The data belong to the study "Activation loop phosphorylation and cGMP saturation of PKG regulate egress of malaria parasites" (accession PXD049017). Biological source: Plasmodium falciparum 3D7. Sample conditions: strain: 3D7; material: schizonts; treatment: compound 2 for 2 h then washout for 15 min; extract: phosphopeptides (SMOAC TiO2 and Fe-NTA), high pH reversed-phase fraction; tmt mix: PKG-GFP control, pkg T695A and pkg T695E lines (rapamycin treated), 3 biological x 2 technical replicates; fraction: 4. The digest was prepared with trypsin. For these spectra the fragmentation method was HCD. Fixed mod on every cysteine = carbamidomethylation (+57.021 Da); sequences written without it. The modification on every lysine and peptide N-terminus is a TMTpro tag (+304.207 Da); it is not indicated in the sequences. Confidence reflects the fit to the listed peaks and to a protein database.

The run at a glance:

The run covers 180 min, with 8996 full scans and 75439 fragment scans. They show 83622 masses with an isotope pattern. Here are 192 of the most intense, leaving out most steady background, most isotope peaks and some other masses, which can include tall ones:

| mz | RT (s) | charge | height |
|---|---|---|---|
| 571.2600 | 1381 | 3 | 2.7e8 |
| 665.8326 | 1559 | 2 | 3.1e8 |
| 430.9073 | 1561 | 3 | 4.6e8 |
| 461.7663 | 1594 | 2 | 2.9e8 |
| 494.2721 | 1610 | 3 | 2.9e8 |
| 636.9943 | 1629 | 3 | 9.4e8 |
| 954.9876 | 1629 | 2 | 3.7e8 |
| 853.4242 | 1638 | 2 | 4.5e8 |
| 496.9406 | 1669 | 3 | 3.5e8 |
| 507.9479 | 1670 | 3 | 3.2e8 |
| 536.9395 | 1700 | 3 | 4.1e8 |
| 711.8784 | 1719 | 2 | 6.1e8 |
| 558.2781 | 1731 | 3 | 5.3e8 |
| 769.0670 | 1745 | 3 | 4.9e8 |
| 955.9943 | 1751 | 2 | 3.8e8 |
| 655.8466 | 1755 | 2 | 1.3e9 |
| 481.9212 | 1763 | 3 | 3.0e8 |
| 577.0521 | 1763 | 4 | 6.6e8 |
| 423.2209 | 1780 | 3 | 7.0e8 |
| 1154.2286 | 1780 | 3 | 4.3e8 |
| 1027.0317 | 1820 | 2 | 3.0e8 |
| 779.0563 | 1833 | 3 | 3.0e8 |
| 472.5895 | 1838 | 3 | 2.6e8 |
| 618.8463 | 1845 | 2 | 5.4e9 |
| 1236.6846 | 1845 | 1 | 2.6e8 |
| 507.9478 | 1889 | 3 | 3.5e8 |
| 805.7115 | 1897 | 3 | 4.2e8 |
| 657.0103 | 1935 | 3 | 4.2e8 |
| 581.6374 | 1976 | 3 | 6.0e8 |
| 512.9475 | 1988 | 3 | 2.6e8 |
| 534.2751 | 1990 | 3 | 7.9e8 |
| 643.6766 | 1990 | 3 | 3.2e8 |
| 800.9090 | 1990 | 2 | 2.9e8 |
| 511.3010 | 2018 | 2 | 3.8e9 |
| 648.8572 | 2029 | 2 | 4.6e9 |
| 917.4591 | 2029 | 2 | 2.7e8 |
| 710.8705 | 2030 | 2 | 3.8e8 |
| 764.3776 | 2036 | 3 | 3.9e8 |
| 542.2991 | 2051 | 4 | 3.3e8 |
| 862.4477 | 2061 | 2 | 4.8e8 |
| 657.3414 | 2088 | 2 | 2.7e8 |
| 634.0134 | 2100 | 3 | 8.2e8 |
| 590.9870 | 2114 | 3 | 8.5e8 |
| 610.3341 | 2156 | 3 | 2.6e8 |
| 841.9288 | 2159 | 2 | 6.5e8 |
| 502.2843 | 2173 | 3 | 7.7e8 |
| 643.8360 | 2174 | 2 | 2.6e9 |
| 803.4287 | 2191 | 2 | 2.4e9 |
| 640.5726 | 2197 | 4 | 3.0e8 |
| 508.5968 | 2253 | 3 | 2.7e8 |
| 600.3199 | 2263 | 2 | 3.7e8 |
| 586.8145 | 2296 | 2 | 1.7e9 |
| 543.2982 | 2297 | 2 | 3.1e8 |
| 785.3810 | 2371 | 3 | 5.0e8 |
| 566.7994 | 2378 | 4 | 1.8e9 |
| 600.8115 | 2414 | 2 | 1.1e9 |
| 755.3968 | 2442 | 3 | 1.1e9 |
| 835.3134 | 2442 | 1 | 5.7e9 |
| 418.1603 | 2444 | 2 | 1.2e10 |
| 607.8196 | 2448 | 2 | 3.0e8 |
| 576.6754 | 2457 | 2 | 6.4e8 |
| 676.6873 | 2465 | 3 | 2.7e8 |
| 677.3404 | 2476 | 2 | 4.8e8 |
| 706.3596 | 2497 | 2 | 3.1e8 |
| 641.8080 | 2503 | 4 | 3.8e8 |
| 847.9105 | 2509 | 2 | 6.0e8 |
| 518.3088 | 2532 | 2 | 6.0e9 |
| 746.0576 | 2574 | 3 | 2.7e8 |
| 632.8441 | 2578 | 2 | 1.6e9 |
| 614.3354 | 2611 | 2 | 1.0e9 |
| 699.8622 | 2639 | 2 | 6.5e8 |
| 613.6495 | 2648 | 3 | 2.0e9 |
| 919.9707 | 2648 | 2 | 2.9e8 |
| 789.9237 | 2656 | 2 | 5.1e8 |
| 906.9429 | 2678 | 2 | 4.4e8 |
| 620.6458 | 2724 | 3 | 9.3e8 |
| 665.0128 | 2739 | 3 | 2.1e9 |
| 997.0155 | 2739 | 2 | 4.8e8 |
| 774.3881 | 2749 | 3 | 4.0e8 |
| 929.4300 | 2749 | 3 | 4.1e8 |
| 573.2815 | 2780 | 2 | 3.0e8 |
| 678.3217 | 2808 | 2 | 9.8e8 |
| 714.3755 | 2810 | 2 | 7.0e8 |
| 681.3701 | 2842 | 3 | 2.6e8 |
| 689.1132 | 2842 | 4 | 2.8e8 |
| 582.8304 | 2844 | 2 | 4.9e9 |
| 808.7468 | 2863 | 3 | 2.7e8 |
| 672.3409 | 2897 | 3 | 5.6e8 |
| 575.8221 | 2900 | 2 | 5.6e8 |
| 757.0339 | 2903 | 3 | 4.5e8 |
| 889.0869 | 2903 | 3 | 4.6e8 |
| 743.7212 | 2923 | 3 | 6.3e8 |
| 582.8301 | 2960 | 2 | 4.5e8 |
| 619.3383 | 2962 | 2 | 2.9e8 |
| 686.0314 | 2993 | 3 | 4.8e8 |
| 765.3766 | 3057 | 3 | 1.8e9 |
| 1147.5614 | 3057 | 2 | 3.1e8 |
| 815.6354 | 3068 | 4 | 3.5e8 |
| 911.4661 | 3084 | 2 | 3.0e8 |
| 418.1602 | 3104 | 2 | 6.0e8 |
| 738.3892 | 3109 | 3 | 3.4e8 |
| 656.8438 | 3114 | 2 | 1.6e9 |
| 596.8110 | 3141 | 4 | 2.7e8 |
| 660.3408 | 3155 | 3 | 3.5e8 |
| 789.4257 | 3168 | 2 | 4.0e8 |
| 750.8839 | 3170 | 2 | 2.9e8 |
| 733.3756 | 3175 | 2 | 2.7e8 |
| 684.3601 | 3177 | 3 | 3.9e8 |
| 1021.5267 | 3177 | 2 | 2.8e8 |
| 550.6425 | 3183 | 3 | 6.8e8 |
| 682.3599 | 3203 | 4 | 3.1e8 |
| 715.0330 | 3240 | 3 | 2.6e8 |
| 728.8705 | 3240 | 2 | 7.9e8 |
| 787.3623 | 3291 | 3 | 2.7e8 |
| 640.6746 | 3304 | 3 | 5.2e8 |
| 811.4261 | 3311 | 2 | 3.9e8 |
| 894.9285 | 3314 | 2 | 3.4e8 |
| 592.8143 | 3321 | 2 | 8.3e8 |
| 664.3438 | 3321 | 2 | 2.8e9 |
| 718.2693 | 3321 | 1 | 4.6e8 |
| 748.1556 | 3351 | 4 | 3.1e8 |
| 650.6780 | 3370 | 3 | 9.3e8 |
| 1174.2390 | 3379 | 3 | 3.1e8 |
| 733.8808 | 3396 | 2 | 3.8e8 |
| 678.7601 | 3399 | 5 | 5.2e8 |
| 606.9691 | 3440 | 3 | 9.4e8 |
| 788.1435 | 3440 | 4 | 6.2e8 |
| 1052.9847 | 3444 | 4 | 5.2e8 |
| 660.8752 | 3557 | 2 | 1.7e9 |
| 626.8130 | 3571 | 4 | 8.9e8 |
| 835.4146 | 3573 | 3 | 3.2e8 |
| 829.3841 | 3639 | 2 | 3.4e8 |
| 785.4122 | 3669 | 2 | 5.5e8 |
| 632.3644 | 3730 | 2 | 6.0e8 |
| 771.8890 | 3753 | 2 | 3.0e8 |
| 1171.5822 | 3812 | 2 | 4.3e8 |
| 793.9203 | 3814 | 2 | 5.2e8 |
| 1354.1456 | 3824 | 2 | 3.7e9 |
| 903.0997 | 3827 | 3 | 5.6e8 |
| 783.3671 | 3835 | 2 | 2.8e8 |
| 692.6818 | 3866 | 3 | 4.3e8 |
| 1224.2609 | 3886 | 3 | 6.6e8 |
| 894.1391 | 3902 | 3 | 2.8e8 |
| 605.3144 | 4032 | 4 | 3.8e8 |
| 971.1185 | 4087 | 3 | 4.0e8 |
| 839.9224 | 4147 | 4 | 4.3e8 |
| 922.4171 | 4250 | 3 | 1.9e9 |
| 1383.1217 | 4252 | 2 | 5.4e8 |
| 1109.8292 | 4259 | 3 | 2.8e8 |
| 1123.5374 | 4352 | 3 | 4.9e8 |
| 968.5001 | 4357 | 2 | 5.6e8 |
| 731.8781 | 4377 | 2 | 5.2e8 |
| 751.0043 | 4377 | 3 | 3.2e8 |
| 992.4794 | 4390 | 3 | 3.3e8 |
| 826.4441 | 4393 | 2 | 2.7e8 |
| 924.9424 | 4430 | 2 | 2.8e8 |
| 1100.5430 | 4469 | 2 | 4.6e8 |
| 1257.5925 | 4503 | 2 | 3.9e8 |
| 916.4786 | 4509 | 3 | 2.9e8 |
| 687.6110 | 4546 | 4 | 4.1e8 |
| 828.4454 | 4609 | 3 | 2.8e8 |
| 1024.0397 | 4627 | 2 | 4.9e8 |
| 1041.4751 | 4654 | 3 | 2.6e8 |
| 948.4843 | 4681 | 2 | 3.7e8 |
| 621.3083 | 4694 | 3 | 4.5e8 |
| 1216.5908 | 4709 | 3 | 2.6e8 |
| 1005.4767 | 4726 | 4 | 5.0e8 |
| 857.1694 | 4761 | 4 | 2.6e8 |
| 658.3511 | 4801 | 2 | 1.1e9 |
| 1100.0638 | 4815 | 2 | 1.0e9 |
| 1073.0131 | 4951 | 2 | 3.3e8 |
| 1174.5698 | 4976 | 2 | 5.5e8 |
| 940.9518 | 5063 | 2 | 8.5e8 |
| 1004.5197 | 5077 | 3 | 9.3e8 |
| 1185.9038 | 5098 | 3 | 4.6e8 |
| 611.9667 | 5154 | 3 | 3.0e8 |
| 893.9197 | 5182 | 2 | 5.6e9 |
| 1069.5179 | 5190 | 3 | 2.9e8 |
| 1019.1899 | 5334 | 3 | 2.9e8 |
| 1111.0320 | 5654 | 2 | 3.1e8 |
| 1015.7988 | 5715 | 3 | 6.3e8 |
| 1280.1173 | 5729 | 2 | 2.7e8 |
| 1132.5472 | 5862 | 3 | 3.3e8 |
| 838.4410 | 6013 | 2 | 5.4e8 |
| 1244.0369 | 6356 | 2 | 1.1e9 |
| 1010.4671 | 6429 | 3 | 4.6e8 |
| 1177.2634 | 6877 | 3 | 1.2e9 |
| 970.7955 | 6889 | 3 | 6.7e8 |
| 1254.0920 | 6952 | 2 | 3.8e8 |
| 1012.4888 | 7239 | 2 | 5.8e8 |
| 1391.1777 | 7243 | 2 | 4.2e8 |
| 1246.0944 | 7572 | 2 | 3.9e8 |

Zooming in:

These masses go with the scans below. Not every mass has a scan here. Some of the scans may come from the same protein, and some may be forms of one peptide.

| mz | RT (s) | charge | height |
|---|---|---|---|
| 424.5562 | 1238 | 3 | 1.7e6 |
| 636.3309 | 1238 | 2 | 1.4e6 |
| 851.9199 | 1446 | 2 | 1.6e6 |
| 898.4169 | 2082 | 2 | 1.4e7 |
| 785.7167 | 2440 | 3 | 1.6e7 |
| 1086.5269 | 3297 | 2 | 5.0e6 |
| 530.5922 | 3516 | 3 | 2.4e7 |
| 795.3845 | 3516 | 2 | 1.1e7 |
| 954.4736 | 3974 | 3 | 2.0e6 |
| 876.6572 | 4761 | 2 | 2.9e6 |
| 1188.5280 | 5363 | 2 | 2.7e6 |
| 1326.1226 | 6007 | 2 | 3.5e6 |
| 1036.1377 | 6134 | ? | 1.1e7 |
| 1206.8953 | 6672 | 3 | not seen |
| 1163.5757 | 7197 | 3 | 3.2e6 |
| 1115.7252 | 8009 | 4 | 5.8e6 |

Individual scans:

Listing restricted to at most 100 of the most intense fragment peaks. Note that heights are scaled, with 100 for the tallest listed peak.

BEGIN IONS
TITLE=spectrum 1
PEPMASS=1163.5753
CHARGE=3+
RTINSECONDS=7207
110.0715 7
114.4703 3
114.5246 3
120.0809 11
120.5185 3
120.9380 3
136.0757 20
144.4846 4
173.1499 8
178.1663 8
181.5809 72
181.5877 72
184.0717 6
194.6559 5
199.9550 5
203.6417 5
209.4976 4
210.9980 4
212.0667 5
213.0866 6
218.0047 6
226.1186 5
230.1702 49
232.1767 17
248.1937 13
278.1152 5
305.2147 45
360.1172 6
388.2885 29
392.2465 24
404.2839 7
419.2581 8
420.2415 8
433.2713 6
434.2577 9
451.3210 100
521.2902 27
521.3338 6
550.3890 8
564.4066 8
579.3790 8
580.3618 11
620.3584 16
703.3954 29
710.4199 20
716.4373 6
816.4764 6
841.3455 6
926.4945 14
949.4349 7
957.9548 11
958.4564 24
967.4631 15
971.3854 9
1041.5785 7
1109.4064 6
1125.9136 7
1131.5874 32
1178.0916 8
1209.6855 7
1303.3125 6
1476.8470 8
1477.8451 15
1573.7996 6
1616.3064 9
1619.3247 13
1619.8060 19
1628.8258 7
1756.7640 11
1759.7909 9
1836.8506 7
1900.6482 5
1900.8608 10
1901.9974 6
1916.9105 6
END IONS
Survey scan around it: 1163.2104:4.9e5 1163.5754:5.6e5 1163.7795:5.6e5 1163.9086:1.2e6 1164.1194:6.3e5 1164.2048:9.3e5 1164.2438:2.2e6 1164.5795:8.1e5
What it could be:
1. SEVT[Phospho]IEENRDNPEDGPLGLLSECVK, probability 99%
Interpreted peaks: 305.2147: cleaved tag | 392.2465: b1 | 451.3210: y1 | 521.2902: b2 | 550.3890: y2 | 620.3584: b3 | 703.3954: b4-98 | 710.4199: y3 | 816.4764: b5-98 | 926.4945: y5 | 949.4349: b13(2+) | 957.9548: b14-98(2+) | 958.4564: b14-98(2+) M+1 | 1209.6855: y8 | 1476.8470: y11 | 1477.8451: y11 M+1

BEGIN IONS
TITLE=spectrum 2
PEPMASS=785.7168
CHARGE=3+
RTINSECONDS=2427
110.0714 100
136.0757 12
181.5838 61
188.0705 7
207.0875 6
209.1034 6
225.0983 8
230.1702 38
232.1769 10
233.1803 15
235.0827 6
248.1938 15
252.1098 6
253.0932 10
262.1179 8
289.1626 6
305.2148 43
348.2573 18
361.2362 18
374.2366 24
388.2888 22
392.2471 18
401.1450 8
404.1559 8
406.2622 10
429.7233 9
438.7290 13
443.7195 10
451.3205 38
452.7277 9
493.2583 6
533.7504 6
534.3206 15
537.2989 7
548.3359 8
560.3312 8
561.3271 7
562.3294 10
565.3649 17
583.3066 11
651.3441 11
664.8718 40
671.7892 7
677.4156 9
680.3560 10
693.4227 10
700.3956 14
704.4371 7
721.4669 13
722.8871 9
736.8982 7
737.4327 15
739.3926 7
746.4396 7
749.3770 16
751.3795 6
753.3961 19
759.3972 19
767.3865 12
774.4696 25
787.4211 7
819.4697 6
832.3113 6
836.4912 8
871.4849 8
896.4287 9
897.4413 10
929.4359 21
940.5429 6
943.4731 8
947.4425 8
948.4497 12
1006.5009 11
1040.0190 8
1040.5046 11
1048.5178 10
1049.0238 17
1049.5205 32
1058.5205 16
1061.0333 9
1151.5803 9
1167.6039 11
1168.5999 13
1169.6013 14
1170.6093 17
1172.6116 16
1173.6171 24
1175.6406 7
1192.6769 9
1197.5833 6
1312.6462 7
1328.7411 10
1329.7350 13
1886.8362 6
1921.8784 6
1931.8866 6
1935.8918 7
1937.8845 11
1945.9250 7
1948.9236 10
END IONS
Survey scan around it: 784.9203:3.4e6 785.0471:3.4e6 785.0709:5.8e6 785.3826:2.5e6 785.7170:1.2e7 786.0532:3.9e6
What it could be:
1. S[Phospho]YNYDHNQIDRNK, probability 99%
Interpreted peaks: 110.0714: immonium H | 136.0757: immonium Y | 305.2148: cleaved tag | 361.2362: y3(2+) | 451.3205: y1 | 533.7504: b6-98(2+) | 537.2989: b2-98 | 548.3359: y2-17 | 565.3649: y2 | 651.3441: b3-98 | 664.8718: y8(2+) | 704.4371: y3-17 | 721.4669: y3 | 819.4697: y4-17 | 836.4912: y4 | 929.4359: b5-98 | 1328.7411: y8 | 1329.7350: y8 M+1

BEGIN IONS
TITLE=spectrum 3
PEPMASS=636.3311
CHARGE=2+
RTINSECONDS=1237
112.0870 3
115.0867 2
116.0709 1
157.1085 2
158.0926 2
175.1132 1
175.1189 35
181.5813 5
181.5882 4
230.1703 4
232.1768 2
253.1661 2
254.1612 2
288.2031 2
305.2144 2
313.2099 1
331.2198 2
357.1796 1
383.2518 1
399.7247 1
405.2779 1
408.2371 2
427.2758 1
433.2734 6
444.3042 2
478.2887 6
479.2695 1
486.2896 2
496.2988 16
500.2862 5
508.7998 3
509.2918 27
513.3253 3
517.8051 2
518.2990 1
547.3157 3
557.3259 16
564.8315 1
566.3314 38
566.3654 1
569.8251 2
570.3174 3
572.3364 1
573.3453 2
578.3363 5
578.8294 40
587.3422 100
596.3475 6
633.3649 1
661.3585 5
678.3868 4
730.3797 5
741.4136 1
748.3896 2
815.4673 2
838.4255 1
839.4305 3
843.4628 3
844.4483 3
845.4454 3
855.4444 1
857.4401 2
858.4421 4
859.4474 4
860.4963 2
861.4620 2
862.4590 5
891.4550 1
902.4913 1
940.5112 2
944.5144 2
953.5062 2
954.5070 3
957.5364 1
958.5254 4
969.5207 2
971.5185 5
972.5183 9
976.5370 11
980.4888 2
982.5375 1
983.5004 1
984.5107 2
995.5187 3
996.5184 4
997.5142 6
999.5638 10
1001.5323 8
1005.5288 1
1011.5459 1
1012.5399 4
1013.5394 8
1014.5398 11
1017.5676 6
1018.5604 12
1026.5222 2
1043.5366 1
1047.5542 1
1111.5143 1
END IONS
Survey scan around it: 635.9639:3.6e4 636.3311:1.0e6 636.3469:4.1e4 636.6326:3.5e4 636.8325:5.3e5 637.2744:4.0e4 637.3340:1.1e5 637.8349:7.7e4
What it could be:
1. QNNS[Phospho]IRR, probability 99%
Interpreted peaks: 112.0870: immonium R-17 | 157.1085: y1-18 | 158.0926: y1-17 | 175.1189: y1 | 305.2144: cleaved tag | 313.2099: y2-18 | 331.2198: y2 | 405.2779: a1 | 427.2758: y3-17 | 433.2734: b1 | 444.3042: y3 | 500.2862: b6-98(2+) | 513.3253: y4-98 | 547.3157: b2 | 587.3422: precursor-98(2+) | 633.3649: a3 | 661.3585: b3 | 730.3797: b4-98 | 741.4136: y6-98 | 843.4628: b5-98 | 999.5638: b6-98

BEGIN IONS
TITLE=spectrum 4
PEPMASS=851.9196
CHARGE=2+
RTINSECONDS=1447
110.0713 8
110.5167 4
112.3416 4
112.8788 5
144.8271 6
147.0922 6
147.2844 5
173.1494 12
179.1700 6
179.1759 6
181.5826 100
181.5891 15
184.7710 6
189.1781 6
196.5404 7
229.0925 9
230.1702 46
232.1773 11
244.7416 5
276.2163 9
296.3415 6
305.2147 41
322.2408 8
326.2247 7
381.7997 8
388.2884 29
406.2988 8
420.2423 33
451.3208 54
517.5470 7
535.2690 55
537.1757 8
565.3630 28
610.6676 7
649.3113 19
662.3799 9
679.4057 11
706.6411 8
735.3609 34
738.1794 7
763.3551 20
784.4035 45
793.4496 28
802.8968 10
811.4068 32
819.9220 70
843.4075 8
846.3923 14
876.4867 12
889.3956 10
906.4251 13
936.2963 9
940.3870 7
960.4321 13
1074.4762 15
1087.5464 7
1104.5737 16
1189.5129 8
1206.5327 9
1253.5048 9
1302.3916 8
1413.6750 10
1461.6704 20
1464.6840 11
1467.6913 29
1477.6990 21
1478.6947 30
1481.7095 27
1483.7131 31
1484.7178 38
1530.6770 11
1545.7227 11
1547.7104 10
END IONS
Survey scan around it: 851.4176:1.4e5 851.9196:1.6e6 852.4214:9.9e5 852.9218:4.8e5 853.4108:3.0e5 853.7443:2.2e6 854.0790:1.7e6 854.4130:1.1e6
What it could be:
1. DDNNM[Oxidation]NNNK, probability 99%
Interpreted peaks: 305.2147: cleaved tag | 420.2423: b1 | 451.3208: y1 | 535.2690: b2 | 565.3630: y2 | 649.3113: b3 | 662.3799: y3-17 | 679.4057: y3 | 735.3609: a4 | 763.3551: b4 | 793.4496: y4 | 819.9220: precursor-64(2+) | 843.4075: precursor-17(2+) | 846.3923: b5-64 | 876.4867: y5-64 | 960.4321: b6-64 | 1074.4762: b7-64 | 1104.5737: y7-64

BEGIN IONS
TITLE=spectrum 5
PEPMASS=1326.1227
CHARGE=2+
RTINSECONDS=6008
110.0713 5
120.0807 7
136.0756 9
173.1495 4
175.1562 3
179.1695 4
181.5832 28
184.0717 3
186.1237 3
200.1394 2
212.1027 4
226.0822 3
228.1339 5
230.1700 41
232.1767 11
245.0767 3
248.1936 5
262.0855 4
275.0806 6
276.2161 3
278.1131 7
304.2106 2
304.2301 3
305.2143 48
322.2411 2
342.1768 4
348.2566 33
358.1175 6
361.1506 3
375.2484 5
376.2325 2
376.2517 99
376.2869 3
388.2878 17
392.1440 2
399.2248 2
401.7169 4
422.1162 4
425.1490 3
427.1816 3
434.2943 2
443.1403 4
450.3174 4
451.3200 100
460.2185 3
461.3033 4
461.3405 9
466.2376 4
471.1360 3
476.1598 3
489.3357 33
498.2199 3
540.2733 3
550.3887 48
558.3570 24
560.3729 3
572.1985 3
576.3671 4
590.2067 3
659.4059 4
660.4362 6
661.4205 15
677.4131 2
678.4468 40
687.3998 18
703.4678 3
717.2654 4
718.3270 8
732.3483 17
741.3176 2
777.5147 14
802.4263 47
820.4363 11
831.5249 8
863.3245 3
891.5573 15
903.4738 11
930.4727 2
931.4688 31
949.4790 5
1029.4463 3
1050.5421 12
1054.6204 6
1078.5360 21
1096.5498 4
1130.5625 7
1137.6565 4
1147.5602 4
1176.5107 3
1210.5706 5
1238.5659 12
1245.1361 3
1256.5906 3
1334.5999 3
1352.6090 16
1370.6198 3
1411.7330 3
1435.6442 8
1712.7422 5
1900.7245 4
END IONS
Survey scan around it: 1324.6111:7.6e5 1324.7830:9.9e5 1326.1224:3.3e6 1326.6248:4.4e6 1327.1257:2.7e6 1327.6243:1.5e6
What it could be:
1. AIS[Phospho]EDEFCNM[Oxidation]YNVQVK, probability 99%
Interpreted peaks: 120.0807: immonium F | 136.0756: immonium Y | 200.1394: int VQ-28 | 228.1339: int VQ | 245.0767: int ED | 262.0855: int NM[Oxidation] | 275.0806: int CN | 278.1131: int YN | 305.2143: cleaved tag | 342.1768: int NVQ | 348.2566: a1 | 376.2517: b1 | 392.1440: int DEF | 422.1162: int CNM[Oxidation] | 425.1490: int NM[Oxidation]Y | 434.2943: y1-17 | 451.3200: y1 | 461.3405: a2 | 489.3357: b2 | 550.3887: y2 | 558.3570: b3-98 | 660.4362: y3-18 | 661.4205: y3-17 | 678.4468: y3 | 687.3998: b4-98 | 777.5147: y4 | 802.4263: b5-98 | 891.5573: y5 | 931.4688: b6-98 | 1029.4463: b6 | 1054.6204: y6 | 1078.5360: b7-98 | 1137.6565: y7-64 | 1176.5107: b7 | 1238.5659: b8-98 | 1352.6090: b9-98 | 1411.7330: y9-64

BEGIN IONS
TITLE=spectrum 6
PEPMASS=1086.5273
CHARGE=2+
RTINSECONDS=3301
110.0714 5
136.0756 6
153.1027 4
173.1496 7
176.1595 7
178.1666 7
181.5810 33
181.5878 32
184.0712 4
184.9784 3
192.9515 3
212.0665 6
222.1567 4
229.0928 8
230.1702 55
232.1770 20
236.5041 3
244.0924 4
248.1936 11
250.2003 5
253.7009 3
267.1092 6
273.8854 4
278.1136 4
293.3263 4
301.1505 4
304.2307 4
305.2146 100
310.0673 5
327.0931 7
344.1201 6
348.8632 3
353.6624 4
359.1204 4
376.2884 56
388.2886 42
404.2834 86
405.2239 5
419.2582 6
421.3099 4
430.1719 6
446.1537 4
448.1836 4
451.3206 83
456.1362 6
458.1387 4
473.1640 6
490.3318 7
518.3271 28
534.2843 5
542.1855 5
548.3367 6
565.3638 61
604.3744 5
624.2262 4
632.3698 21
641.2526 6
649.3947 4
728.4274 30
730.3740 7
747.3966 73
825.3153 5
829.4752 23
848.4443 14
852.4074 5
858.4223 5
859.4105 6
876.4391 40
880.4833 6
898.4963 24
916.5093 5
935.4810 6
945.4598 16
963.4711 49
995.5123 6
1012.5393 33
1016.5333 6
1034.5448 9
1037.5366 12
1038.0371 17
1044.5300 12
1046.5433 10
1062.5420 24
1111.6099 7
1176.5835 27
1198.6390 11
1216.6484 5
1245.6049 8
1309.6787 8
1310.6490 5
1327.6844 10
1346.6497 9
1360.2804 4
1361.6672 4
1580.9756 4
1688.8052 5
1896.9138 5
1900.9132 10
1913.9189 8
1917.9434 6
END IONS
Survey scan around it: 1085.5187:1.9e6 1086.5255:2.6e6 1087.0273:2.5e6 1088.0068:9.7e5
What it could be:
1. VNNDESVNS[Phospho]TYNK, probability 99%
Interpreted peaks: 136.0756: immonium Y | 229.0928: int NN | 278.1136: int YN | 301.1505: int SVN | 305.2146: cleaved tag | 344.1201: int NND | 359.1204: int NDE | 376.2884: a1 | 404.2834: b1 | 446.1537: int NDES | 451.3206: y1 | 473.1640: int NNDE | 490.3318: a2 | 518.3271: b2 | 548.3367: y2-17 | 565.3638: y2 | 604.3744: a3 | 632.3698: b3 | 728.4274: y3 | 730.3740: b4-17 | 747.3966: b4 | 829.4752: y4 | 848.4443: a5 | 858.4223: b5-18 | 859.4105: b5-17 | 876.4391: b5 | 898.4963: y5-98 | 935.4810: a6 | 945.4598: b6-18 | 963.4711: b6 | 1012.5393: y6-98 | 1034.5448: a7 | 1037.5366: precursor-98(2+) | 1038.0371: precursor-98(2+) M+1 | 1044.5300: b7-18 | 1062.5420: b7 | 1111.6099: y7-98 | 1176.5835: b8 | 1198.6390: y8-98 | 1245.6049: b9-98 | 1327.6844: y9-98 | 1346.6497: b10-98

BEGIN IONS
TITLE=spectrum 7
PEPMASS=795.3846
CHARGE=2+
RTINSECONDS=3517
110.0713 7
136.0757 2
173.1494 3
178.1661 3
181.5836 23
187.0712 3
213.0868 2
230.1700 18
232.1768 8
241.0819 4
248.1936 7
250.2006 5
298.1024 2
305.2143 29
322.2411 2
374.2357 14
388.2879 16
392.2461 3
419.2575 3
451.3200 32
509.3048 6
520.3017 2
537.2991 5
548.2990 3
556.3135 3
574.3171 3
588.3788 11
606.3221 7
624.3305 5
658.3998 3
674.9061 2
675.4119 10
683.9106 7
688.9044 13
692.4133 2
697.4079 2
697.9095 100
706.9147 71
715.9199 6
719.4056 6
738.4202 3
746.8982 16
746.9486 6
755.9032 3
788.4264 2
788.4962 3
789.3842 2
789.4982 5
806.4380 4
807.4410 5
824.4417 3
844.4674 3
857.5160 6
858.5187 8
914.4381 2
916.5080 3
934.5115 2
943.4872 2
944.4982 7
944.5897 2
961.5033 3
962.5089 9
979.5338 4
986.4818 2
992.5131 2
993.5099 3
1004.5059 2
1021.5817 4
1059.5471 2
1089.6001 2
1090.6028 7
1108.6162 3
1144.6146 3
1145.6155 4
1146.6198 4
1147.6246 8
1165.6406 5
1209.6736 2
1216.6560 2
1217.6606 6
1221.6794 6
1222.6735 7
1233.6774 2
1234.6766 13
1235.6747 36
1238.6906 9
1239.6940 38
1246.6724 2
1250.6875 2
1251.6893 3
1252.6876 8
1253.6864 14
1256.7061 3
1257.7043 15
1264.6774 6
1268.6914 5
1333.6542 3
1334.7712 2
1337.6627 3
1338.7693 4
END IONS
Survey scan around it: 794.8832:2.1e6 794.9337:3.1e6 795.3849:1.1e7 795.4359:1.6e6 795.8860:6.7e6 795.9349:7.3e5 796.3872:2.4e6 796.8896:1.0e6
What it could be:
1. S[Phospho]YS[Phospho]LSHK, probability 80%
2. SY[Phospho]S[Phospho]LSHK, probability 5%
These differ only in where the modification sits.
Interpreted peaks, assuming the first: 110.0713: immonium H | 136.0757: immonium Y | 305.2143: cleaved tag | 451.3200: y1 | 537.2991: b2-98 | 588.3788: y2 | 675.4119: y3 | 788.4962: y4 | 857.5160: y5-98

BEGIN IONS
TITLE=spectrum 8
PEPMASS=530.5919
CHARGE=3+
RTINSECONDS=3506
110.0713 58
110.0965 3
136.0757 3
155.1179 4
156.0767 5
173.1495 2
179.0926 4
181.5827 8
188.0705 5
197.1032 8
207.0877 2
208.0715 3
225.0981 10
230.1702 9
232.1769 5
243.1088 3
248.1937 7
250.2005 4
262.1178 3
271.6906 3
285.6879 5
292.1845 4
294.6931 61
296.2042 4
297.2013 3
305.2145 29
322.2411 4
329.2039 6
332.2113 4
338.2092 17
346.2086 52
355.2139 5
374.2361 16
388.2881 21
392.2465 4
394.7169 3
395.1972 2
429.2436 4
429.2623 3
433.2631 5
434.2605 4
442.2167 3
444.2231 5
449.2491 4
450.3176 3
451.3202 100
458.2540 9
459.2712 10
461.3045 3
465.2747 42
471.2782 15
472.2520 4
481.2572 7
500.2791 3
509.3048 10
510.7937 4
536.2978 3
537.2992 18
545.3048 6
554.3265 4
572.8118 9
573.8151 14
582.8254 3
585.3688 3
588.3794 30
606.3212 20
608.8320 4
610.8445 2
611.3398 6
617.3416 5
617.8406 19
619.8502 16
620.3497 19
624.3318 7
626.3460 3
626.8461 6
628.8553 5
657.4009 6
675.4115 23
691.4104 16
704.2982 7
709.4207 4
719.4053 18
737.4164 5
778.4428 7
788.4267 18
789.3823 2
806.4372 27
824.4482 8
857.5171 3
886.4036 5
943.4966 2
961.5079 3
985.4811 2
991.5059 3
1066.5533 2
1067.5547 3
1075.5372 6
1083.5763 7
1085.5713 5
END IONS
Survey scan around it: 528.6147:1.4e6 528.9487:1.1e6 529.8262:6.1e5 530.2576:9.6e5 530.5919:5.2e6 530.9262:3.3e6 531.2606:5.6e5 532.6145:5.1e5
What it could be:
1. S[Phospho]YSLS[Phospho]HK, probability 75%
2. S[Phospho]YS[Phospho]LSHK, probability 20%
These differ only in where the modification sits.
Interpreted peaks, assuming the first: 110.0713: immonium H | 136.0757: immonium Y | 294.6931: y2(2+) | 305.2145: cleaved tag | 329.2039: y3-98(2+) | 429.2623: y5-98(2+) | 444.2231: a1 | 451.3202: y1 | 510.7937: y6-98(2+) | 537.2992: b2-98 | 588.3794: y2 | 624.3318: b3-98 | 657.4009: y3-98 | 704.2982: b3-18 | 737.4164: b4-98 | 857.5171: y5-98

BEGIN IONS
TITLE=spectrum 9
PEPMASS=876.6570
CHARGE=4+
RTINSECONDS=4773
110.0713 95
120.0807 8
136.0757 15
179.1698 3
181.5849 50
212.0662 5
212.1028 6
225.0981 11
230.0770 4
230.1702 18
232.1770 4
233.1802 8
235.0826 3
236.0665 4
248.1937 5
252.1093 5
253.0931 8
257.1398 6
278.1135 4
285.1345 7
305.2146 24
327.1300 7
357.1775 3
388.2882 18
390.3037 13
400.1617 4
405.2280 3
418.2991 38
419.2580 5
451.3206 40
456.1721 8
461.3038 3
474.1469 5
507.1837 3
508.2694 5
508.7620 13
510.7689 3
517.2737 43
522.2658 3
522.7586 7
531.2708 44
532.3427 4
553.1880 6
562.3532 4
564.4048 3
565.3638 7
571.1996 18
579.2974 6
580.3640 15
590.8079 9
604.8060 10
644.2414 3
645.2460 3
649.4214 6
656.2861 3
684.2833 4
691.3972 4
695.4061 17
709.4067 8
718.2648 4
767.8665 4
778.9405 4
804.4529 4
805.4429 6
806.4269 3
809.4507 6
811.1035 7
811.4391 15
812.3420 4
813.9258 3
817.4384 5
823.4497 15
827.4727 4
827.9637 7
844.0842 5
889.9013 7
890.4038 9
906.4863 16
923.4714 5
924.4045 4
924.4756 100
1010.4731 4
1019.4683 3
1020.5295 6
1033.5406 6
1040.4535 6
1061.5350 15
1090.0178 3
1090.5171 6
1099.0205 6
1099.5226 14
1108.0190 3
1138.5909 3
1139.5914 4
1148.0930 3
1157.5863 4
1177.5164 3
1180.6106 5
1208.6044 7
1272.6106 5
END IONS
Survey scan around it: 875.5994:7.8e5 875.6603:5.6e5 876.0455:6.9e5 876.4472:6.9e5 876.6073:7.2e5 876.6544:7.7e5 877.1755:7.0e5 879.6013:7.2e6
What it could be:
1. IYNNDHFPNDEDIQIDHNT[Phospho]NEEK isolated at M+1, probability 99%
Interpreted peaks: 110.0713: immonium H | 120.0807: immonium F | 136.0757: immonium Y | 212.1028: int PN | 225.0981: int DH-28 | 230.0770: int ND | 252.1093: int HN | 253.0931: int DH | 257.1398: int HF-28 | 278.1135: int YN | 285.1345: int HF | 305.2146: cleaved tag | 327.1300: int PND | 357.1775: int DIQ | 390.3037: a1 | 400.1617: int DHF | 418.2991: b1 | 451.3206: y1 | 456.1721: int PNDE | 474.1469: int NDED | 507.1837: int YNND | 510.7689: y6-98(2+) | 522.2658: b6-18(2+) | 522.7586: b6-17(2+) | 531.2708: b6(2+) | 562.3532: y2-18 | 571.1996: int PNDED | 579.2974: y7-98(2+) | 580.3640: y2 | 604.8060: b7(2+) | 684.2833: int PNDEDI | 691.3972: y3-18 | 695.4061: b3 | 709.4067: y3 | 767.8665: b10(2+) | 805.4429: y4-18 | 806.4269: y4-17 | 809.4507: b4 | 813.9258: y11-98(2+) | 823.4497: y4 | 889.9013: b12(2+) | 890.4038: b12(2+) M+1 | 906.4863: y5-98 | 924.4756: b5 | 1010.4731: b14(2+) | 1020.5295: y6-98 | 1033.5406: a6 | 1061.5350: b6 | 1099.0205: y16-98(2+) | 1099.5226: y16-98(2+) M+1 | 1157.5863: y7-98 | 1180.6106: a7 | 1208.6044: b7 | 1272.6106: y8-98

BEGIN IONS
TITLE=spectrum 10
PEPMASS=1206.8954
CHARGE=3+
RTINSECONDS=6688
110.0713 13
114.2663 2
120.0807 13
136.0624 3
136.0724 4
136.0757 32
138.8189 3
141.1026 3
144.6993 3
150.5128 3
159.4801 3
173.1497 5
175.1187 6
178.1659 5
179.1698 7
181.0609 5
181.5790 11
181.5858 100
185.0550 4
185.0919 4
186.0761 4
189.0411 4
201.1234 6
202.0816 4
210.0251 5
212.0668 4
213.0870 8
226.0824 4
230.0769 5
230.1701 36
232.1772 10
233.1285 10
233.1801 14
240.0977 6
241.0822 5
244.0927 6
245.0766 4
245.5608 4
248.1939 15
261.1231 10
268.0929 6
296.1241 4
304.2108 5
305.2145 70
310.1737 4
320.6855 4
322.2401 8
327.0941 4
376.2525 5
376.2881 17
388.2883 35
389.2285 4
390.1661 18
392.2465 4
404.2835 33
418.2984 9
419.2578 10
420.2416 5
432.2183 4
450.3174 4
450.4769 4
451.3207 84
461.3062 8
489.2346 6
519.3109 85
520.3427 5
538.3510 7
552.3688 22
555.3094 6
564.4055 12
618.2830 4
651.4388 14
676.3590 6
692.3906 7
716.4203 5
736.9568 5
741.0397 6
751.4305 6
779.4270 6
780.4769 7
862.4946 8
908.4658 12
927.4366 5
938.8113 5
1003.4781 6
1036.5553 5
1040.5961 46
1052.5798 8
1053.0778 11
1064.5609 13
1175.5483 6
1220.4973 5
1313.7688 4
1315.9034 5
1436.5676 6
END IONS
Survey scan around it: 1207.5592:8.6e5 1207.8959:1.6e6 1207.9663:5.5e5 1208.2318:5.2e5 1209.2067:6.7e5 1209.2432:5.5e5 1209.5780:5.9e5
What it could be: no reliable match

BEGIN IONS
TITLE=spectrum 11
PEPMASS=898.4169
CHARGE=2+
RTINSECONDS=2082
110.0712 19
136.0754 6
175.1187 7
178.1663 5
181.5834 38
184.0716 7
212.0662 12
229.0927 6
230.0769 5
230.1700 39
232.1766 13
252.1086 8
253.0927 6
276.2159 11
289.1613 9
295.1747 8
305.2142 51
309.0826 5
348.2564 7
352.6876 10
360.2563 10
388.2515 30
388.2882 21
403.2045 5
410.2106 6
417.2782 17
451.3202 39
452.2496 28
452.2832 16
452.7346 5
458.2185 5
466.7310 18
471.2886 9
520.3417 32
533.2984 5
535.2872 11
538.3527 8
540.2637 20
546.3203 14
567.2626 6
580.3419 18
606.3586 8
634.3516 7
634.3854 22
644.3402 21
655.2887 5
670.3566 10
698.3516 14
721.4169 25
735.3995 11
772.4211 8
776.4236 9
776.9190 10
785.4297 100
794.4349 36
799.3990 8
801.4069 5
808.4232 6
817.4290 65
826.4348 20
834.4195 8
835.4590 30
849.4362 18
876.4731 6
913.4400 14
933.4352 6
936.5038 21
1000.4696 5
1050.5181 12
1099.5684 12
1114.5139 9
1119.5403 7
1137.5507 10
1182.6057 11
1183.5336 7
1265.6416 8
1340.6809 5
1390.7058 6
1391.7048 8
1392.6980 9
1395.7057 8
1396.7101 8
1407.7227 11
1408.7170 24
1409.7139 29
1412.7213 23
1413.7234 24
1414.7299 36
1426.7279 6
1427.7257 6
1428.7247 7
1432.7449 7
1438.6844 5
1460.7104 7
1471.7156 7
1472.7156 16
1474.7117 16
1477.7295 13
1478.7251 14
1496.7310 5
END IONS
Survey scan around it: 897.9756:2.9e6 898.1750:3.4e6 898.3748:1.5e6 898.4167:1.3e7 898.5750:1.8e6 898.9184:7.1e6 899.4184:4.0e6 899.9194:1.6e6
What it could be:
1. M[Oxidation]M[Oxidation]YTNSNS[Phospho]K, probability 85%
2. M[Oxidation]M[Oxidation]YTNS[Phospho]NSK, probability 15%
These differ only in where the modification sits.
Interpreted peaks, assuming the first: 136.0754: immonium Y | 305.2142: cleaved tag | 451.3202: y1 | 452.2496: b1 | 458.2185: y5-18(2+) | 520.3417: y2-98 | 535.2872: b2-64 | 634.3854: y3-98 | 698.3516: b3-64 | 721.4169: y4-98 | 799.3990: b4-64 | 835.4590: y5-98 | 849.4362: precursor-98(2+) | 913.4400: b5-64 | 933.4352: y5 | 936.5038: y6-98 | 1000.4696: b6-64 | 1099.5684: y7-98 | 1114.5139: b7-64

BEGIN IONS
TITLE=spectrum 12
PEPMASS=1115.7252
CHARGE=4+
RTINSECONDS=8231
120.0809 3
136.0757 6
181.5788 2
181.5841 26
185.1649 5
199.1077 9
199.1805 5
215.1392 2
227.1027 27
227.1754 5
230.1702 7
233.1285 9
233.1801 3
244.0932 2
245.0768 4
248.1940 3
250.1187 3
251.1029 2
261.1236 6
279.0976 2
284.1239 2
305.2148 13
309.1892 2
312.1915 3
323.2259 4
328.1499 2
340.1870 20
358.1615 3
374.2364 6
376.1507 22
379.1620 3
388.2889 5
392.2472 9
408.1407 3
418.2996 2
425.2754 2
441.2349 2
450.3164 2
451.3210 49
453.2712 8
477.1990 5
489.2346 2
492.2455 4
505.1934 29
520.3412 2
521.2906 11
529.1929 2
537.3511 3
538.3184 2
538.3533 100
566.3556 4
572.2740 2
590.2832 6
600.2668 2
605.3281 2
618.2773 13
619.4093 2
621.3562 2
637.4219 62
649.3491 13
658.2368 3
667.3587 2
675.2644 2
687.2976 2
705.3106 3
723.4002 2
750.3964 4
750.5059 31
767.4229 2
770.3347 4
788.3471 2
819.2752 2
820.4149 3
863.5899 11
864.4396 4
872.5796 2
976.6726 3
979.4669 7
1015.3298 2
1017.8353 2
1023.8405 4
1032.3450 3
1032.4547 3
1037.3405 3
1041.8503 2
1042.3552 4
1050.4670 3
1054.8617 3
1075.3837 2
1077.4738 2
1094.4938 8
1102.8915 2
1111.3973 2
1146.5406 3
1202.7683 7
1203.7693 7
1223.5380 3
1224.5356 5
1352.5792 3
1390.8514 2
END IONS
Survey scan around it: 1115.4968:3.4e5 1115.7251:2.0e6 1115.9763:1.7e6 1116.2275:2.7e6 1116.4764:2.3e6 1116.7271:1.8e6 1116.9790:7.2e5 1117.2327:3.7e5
What it could be: no confident match

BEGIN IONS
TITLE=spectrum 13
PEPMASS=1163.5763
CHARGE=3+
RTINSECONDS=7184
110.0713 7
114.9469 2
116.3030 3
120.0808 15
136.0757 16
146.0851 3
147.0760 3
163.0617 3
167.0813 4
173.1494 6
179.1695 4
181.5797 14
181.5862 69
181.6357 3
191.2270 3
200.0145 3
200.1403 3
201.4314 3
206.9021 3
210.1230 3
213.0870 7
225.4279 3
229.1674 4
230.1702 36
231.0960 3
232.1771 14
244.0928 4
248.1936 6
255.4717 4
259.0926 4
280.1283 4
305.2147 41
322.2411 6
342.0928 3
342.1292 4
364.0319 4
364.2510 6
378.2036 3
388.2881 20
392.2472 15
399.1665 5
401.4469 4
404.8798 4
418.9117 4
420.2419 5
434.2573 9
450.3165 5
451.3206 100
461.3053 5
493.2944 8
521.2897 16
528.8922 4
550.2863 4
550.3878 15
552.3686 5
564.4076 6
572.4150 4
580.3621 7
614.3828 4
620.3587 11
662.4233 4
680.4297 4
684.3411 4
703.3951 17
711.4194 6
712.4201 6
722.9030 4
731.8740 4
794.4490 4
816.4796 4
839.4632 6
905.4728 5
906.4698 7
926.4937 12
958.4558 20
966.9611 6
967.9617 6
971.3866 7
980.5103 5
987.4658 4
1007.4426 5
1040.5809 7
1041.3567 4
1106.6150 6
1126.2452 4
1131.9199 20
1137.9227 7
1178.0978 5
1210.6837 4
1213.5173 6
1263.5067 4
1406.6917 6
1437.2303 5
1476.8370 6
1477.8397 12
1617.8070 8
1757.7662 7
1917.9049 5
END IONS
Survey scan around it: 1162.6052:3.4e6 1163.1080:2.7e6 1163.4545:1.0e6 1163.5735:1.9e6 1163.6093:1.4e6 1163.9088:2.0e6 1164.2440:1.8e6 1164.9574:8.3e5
Same precursor as scan 1 and at about the same time. The peaks in common include scan 1's b1, b2, b3, y1, y2, y5 and y11.
What it could be:
1. SEVT[Phospho]IEENRDNPEDGPLGLLSECVK, probability 90%
Interpreted peaks: 305.2147: cleaved tag | 342.1292: int PED | 364.2510: a1 | 392.2472: b1 | 451.3206: y1 | 493.2944: a2 | 521.2897: b2 | 550.3878: y2 | 620.3587: b3 | 703.3951: b4-98 | 816.4796: b5-98 | 839.4632: y4 | 926.4937: y5 | 1476.8370: y11

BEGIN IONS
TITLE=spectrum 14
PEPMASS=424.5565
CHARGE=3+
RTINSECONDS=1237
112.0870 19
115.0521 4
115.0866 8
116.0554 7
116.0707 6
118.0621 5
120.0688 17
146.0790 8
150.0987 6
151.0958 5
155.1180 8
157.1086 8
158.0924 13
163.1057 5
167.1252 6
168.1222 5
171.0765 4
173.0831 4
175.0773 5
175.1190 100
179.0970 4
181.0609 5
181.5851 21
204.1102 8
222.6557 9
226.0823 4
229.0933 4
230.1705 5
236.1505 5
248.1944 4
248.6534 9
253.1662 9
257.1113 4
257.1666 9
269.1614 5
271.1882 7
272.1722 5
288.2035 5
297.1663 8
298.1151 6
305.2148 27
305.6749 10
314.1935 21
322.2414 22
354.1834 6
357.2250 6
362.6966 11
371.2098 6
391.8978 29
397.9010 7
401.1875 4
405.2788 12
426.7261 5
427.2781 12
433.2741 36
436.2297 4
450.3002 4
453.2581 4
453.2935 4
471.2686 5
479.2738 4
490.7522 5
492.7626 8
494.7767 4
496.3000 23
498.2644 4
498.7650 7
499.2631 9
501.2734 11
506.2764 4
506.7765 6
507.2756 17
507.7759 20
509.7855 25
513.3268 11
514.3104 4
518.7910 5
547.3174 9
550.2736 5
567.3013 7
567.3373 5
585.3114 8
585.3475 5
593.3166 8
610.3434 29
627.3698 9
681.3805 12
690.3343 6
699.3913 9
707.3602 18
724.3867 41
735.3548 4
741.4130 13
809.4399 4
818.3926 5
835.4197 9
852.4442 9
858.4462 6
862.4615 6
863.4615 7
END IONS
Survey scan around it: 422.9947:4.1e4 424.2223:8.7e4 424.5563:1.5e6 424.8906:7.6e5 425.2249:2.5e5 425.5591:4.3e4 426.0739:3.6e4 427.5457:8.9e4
Same neutral mass as scan 3, in a different charge state and at about the same time. Recurring here: scan 3's b1, b2 and y1.
What it could be:
1. QNNS[Phospho]IRR, probability 98%
Interpreted peaks: 112.0870: immonium R-17 | 157.1086: y1-18 | 158.0924: y1-17 | 175.1190: y1 | 222.6557: y3(2+) | 257.1666: y4-98(2+) | 305.2148: cleaved tag | 314.1935: y2-17 | 371.2098: y6-98(2+) | 391.8978: precursor-98(3+) | 405.2788: a1 | 427.2781: y3-17 | 433.2741: b1 | 513.3268: y4-98 | 547.3174: b2 | 627.3698: y5-98 | 741.4130: y6-98

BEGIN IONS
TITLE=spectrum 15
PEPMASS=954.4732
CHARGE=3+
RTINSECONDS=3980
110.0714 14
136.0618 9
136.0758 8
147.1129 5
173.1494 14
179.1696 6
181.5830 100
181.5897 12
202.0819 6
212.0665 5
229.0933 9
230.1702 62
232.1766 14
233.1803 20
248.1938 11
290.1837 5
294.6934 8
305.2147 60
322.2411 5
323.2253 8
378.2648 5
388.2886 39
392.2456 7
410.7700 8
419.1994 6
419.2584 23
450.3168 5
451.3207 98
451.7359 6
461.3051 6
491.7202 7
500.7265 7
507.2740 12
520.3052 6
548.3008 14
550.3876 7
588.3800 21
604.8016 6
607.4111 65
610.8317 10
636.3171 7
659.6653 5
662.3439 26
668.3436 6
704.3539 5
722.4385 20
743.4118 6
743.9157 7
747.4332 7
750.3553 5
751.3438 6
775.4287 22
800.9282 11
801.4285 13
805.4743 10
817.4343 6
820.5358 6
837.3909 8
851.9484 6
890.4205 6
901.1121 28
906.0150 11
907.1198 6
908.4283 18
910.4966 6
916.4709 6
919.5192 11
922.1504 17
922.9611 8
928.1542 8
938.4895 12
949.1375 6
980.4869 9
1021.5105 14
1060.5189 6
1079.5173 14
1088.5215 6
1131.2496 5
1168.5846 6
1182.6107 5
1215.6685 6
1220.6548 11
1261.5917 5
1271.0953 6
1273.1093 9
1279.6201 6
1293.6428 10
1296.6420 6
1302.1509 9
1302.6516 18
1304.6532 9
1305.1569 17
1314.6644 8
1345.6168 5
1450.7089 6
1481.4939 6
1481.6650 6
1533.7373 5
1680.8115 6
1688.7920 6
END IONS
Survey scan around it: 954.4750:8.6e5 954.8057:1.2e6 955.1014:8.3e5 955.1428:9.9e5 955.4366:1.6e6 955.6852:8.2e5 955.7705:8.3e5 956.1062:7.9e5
What it could be:
1. NENLYKDDEDNT[Phospho]N[Deamidated]GVK, probability 90%
Interpreted peaks: 136.0758: immonium Y | 305.2147: cleaved tag | 419.2584: b1 | 451.3207: y1 | 520.3052: a2 | 548.3008: b2 | 550.3876: y2 | 607.4111: y3 | 662.3439: b3 | 722.4385: y4 | 743.4118: b7(2+) | 743.9157: b7(2+) M+1 | 747.4332: a4 | 775.4287: b4 | 800.9282: b8(2+) | 801.4285: b8(2+) M+1 | 805.4743: y5-98 | 910.4966: a5 | 919.5192: y6-98 | 922.9611: b10(2+) | 938.4895: b5 | 1021.5105: b12-98(2+)

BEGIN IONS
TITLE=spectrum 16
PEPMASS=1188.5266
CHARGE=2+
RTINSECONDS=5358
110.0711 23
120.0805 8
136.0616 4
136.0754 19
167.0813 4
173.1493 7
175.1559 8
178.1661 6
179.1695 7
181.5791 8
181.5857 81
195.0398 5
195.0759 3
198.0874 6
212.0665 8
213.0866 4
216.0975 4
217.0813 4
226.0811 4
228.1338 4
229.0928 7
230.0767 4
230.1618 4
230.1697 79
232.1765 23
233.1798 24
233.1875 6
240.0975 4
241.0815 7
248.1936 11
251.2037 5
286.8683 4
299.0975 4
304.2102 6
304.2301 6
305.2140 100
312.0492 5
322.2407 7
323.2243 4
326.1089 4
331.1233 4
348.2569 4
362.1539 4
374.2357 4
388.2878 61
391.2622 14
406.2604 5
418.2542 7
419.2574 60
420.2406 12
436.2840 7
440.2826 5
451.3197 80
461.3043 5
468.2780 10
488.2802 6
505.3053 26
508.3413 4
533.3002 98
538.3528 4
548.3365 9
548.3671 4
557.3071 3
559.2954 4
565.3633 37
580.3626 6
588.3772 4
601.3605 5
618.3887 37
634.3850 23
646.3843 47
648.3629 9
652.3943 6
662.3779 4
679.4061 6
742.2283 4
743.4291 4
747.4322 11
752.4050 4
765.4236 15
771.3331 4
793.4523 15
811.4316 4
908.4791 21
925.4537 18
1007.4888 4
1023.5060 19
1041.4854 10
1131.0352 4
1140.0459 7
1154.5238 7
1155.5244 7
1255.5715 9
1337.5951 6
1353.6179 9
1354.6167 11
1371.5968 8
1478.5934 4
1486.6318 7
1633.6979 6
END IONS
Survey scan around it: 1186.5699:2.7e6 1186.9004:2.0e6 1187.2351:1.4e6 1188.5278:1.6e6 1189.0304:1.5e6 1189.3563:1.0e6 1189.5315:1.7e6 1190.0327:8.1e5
What it could be:
1. NNIFDDTNDCMS[Phospho]NK, probability 99%
Interpreted peaks: 120.0805: immonium F | 198.0874: int TN-18 | 216.0975: int TN | 217.0813: int DT | 228.1338: int NI | 230.0767: int ND | 305.2140: cleaved tag | 331.1233: int DTN | 391.2622: a1 | 419.2574: b1 | 451.3197: y1 | 505.3053: a2 | 533.3002: b2 | 548.3365: y2-17 | 565.3633: y2 | 618.3887: a3 | 634.3850: y3-98 | 646.3843: b3 | 765.4236: y4-98 | 793.4523: b4 | 908.4791: b5 | 925.4537: y5-98 | 1023.5060: b6 | 1154.5238: y7-98 | 1155.5244: y7-98 M+1 | 1255.5715: y8-98 | 1353.6179: b9 | 1354.6167: b9 M+1

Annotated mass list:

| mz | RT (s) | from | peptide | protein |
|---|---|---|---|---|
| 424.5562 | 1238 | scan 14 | QNNS[Phospho]IRR | Uncharacterized protein (C0H5A5) |
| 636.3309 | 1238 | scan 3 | QNNS[Phospho]IRR | Uncharacterized protein (C0H5A5) |
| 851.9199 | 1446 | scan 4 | DDNNM[Oxidation]NNNK | Double-strand break repair protein MRE11 (A0A143ZUM0) |
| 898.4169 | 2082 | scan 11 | M[Oxidation]M[Oxidation]YTNSNS[Phospho]K (site uncertain) | Uncharacterized protein (C0H5A5) |
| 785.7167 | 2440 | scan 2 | S[Phospho]YNYDHNQIDRNK | Uncharacterized protein (C0H5A5) |
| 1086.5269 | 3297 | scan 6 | VNNDESVNS[Phospho]TYNK | Uncharacterized protein (C0H5A5) |
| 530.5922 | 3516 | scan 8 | S[Phospho]YSLS[Phospho]HK (site uncertain) | Uncharacterized protein (C0H5A5) |
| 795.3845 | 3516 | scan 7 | S[Phospho]YS[Phospho]LSHK (site uncertain) | Uncharacterized protein (C0H5A5) |
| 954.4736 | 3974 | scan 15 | NENLYKDDEDNT[Phospho]N[Deamidated]GVK | Double-strand break repair protein MRE11 (A0A143ZUM0) |
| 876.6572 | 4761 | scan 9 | IYNNDHFPNDEDIQIDHNT[Phospho]NEEK isolated at M+1 | Uncharacterized protein (C0H5A5) |
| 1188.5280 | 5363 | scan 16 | NNIFDDTNDCMS[Phospho]NK | Double-strand break repair protein MRE11 (A0A143ZUM0) |
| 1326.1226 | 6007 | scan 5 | AIS[Phospho]EDEFCNM[Oxidation]YNVQVK | Double-strand break repair protein MRE11 (A0A143ZUM0) |
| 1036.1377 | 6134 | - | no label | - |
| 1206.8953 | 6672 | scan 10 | no label | - |
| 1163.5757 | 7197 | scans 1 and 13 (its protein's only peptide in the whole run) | SEVT[Phospho]IEENRDNPEDGPLGLLSECVK | Small nuclear ribonucleoprotein Sm D2 (O96265) (rests on one peptide) |
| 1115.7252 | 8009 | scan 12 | no label | - |

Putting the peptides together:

- Scans 2, 3, 6, 7, 8, 9, 11 and 14: 6 peptides of Uncharacterized protein (PF3D7_1308000, C0H5A5). These scans cover residues 84-90, 165-197, 206-228 and 248-256 of its 830 residues.
- Scans 4, 5, 15 and 16: 4 peptides of Double-strand break repair protein MRE11 (PF3D7_0107800, A0A143ZUM0). These scans cover residues 111-119, 455-470, 490-503 and 510-525 of its 1233 residues.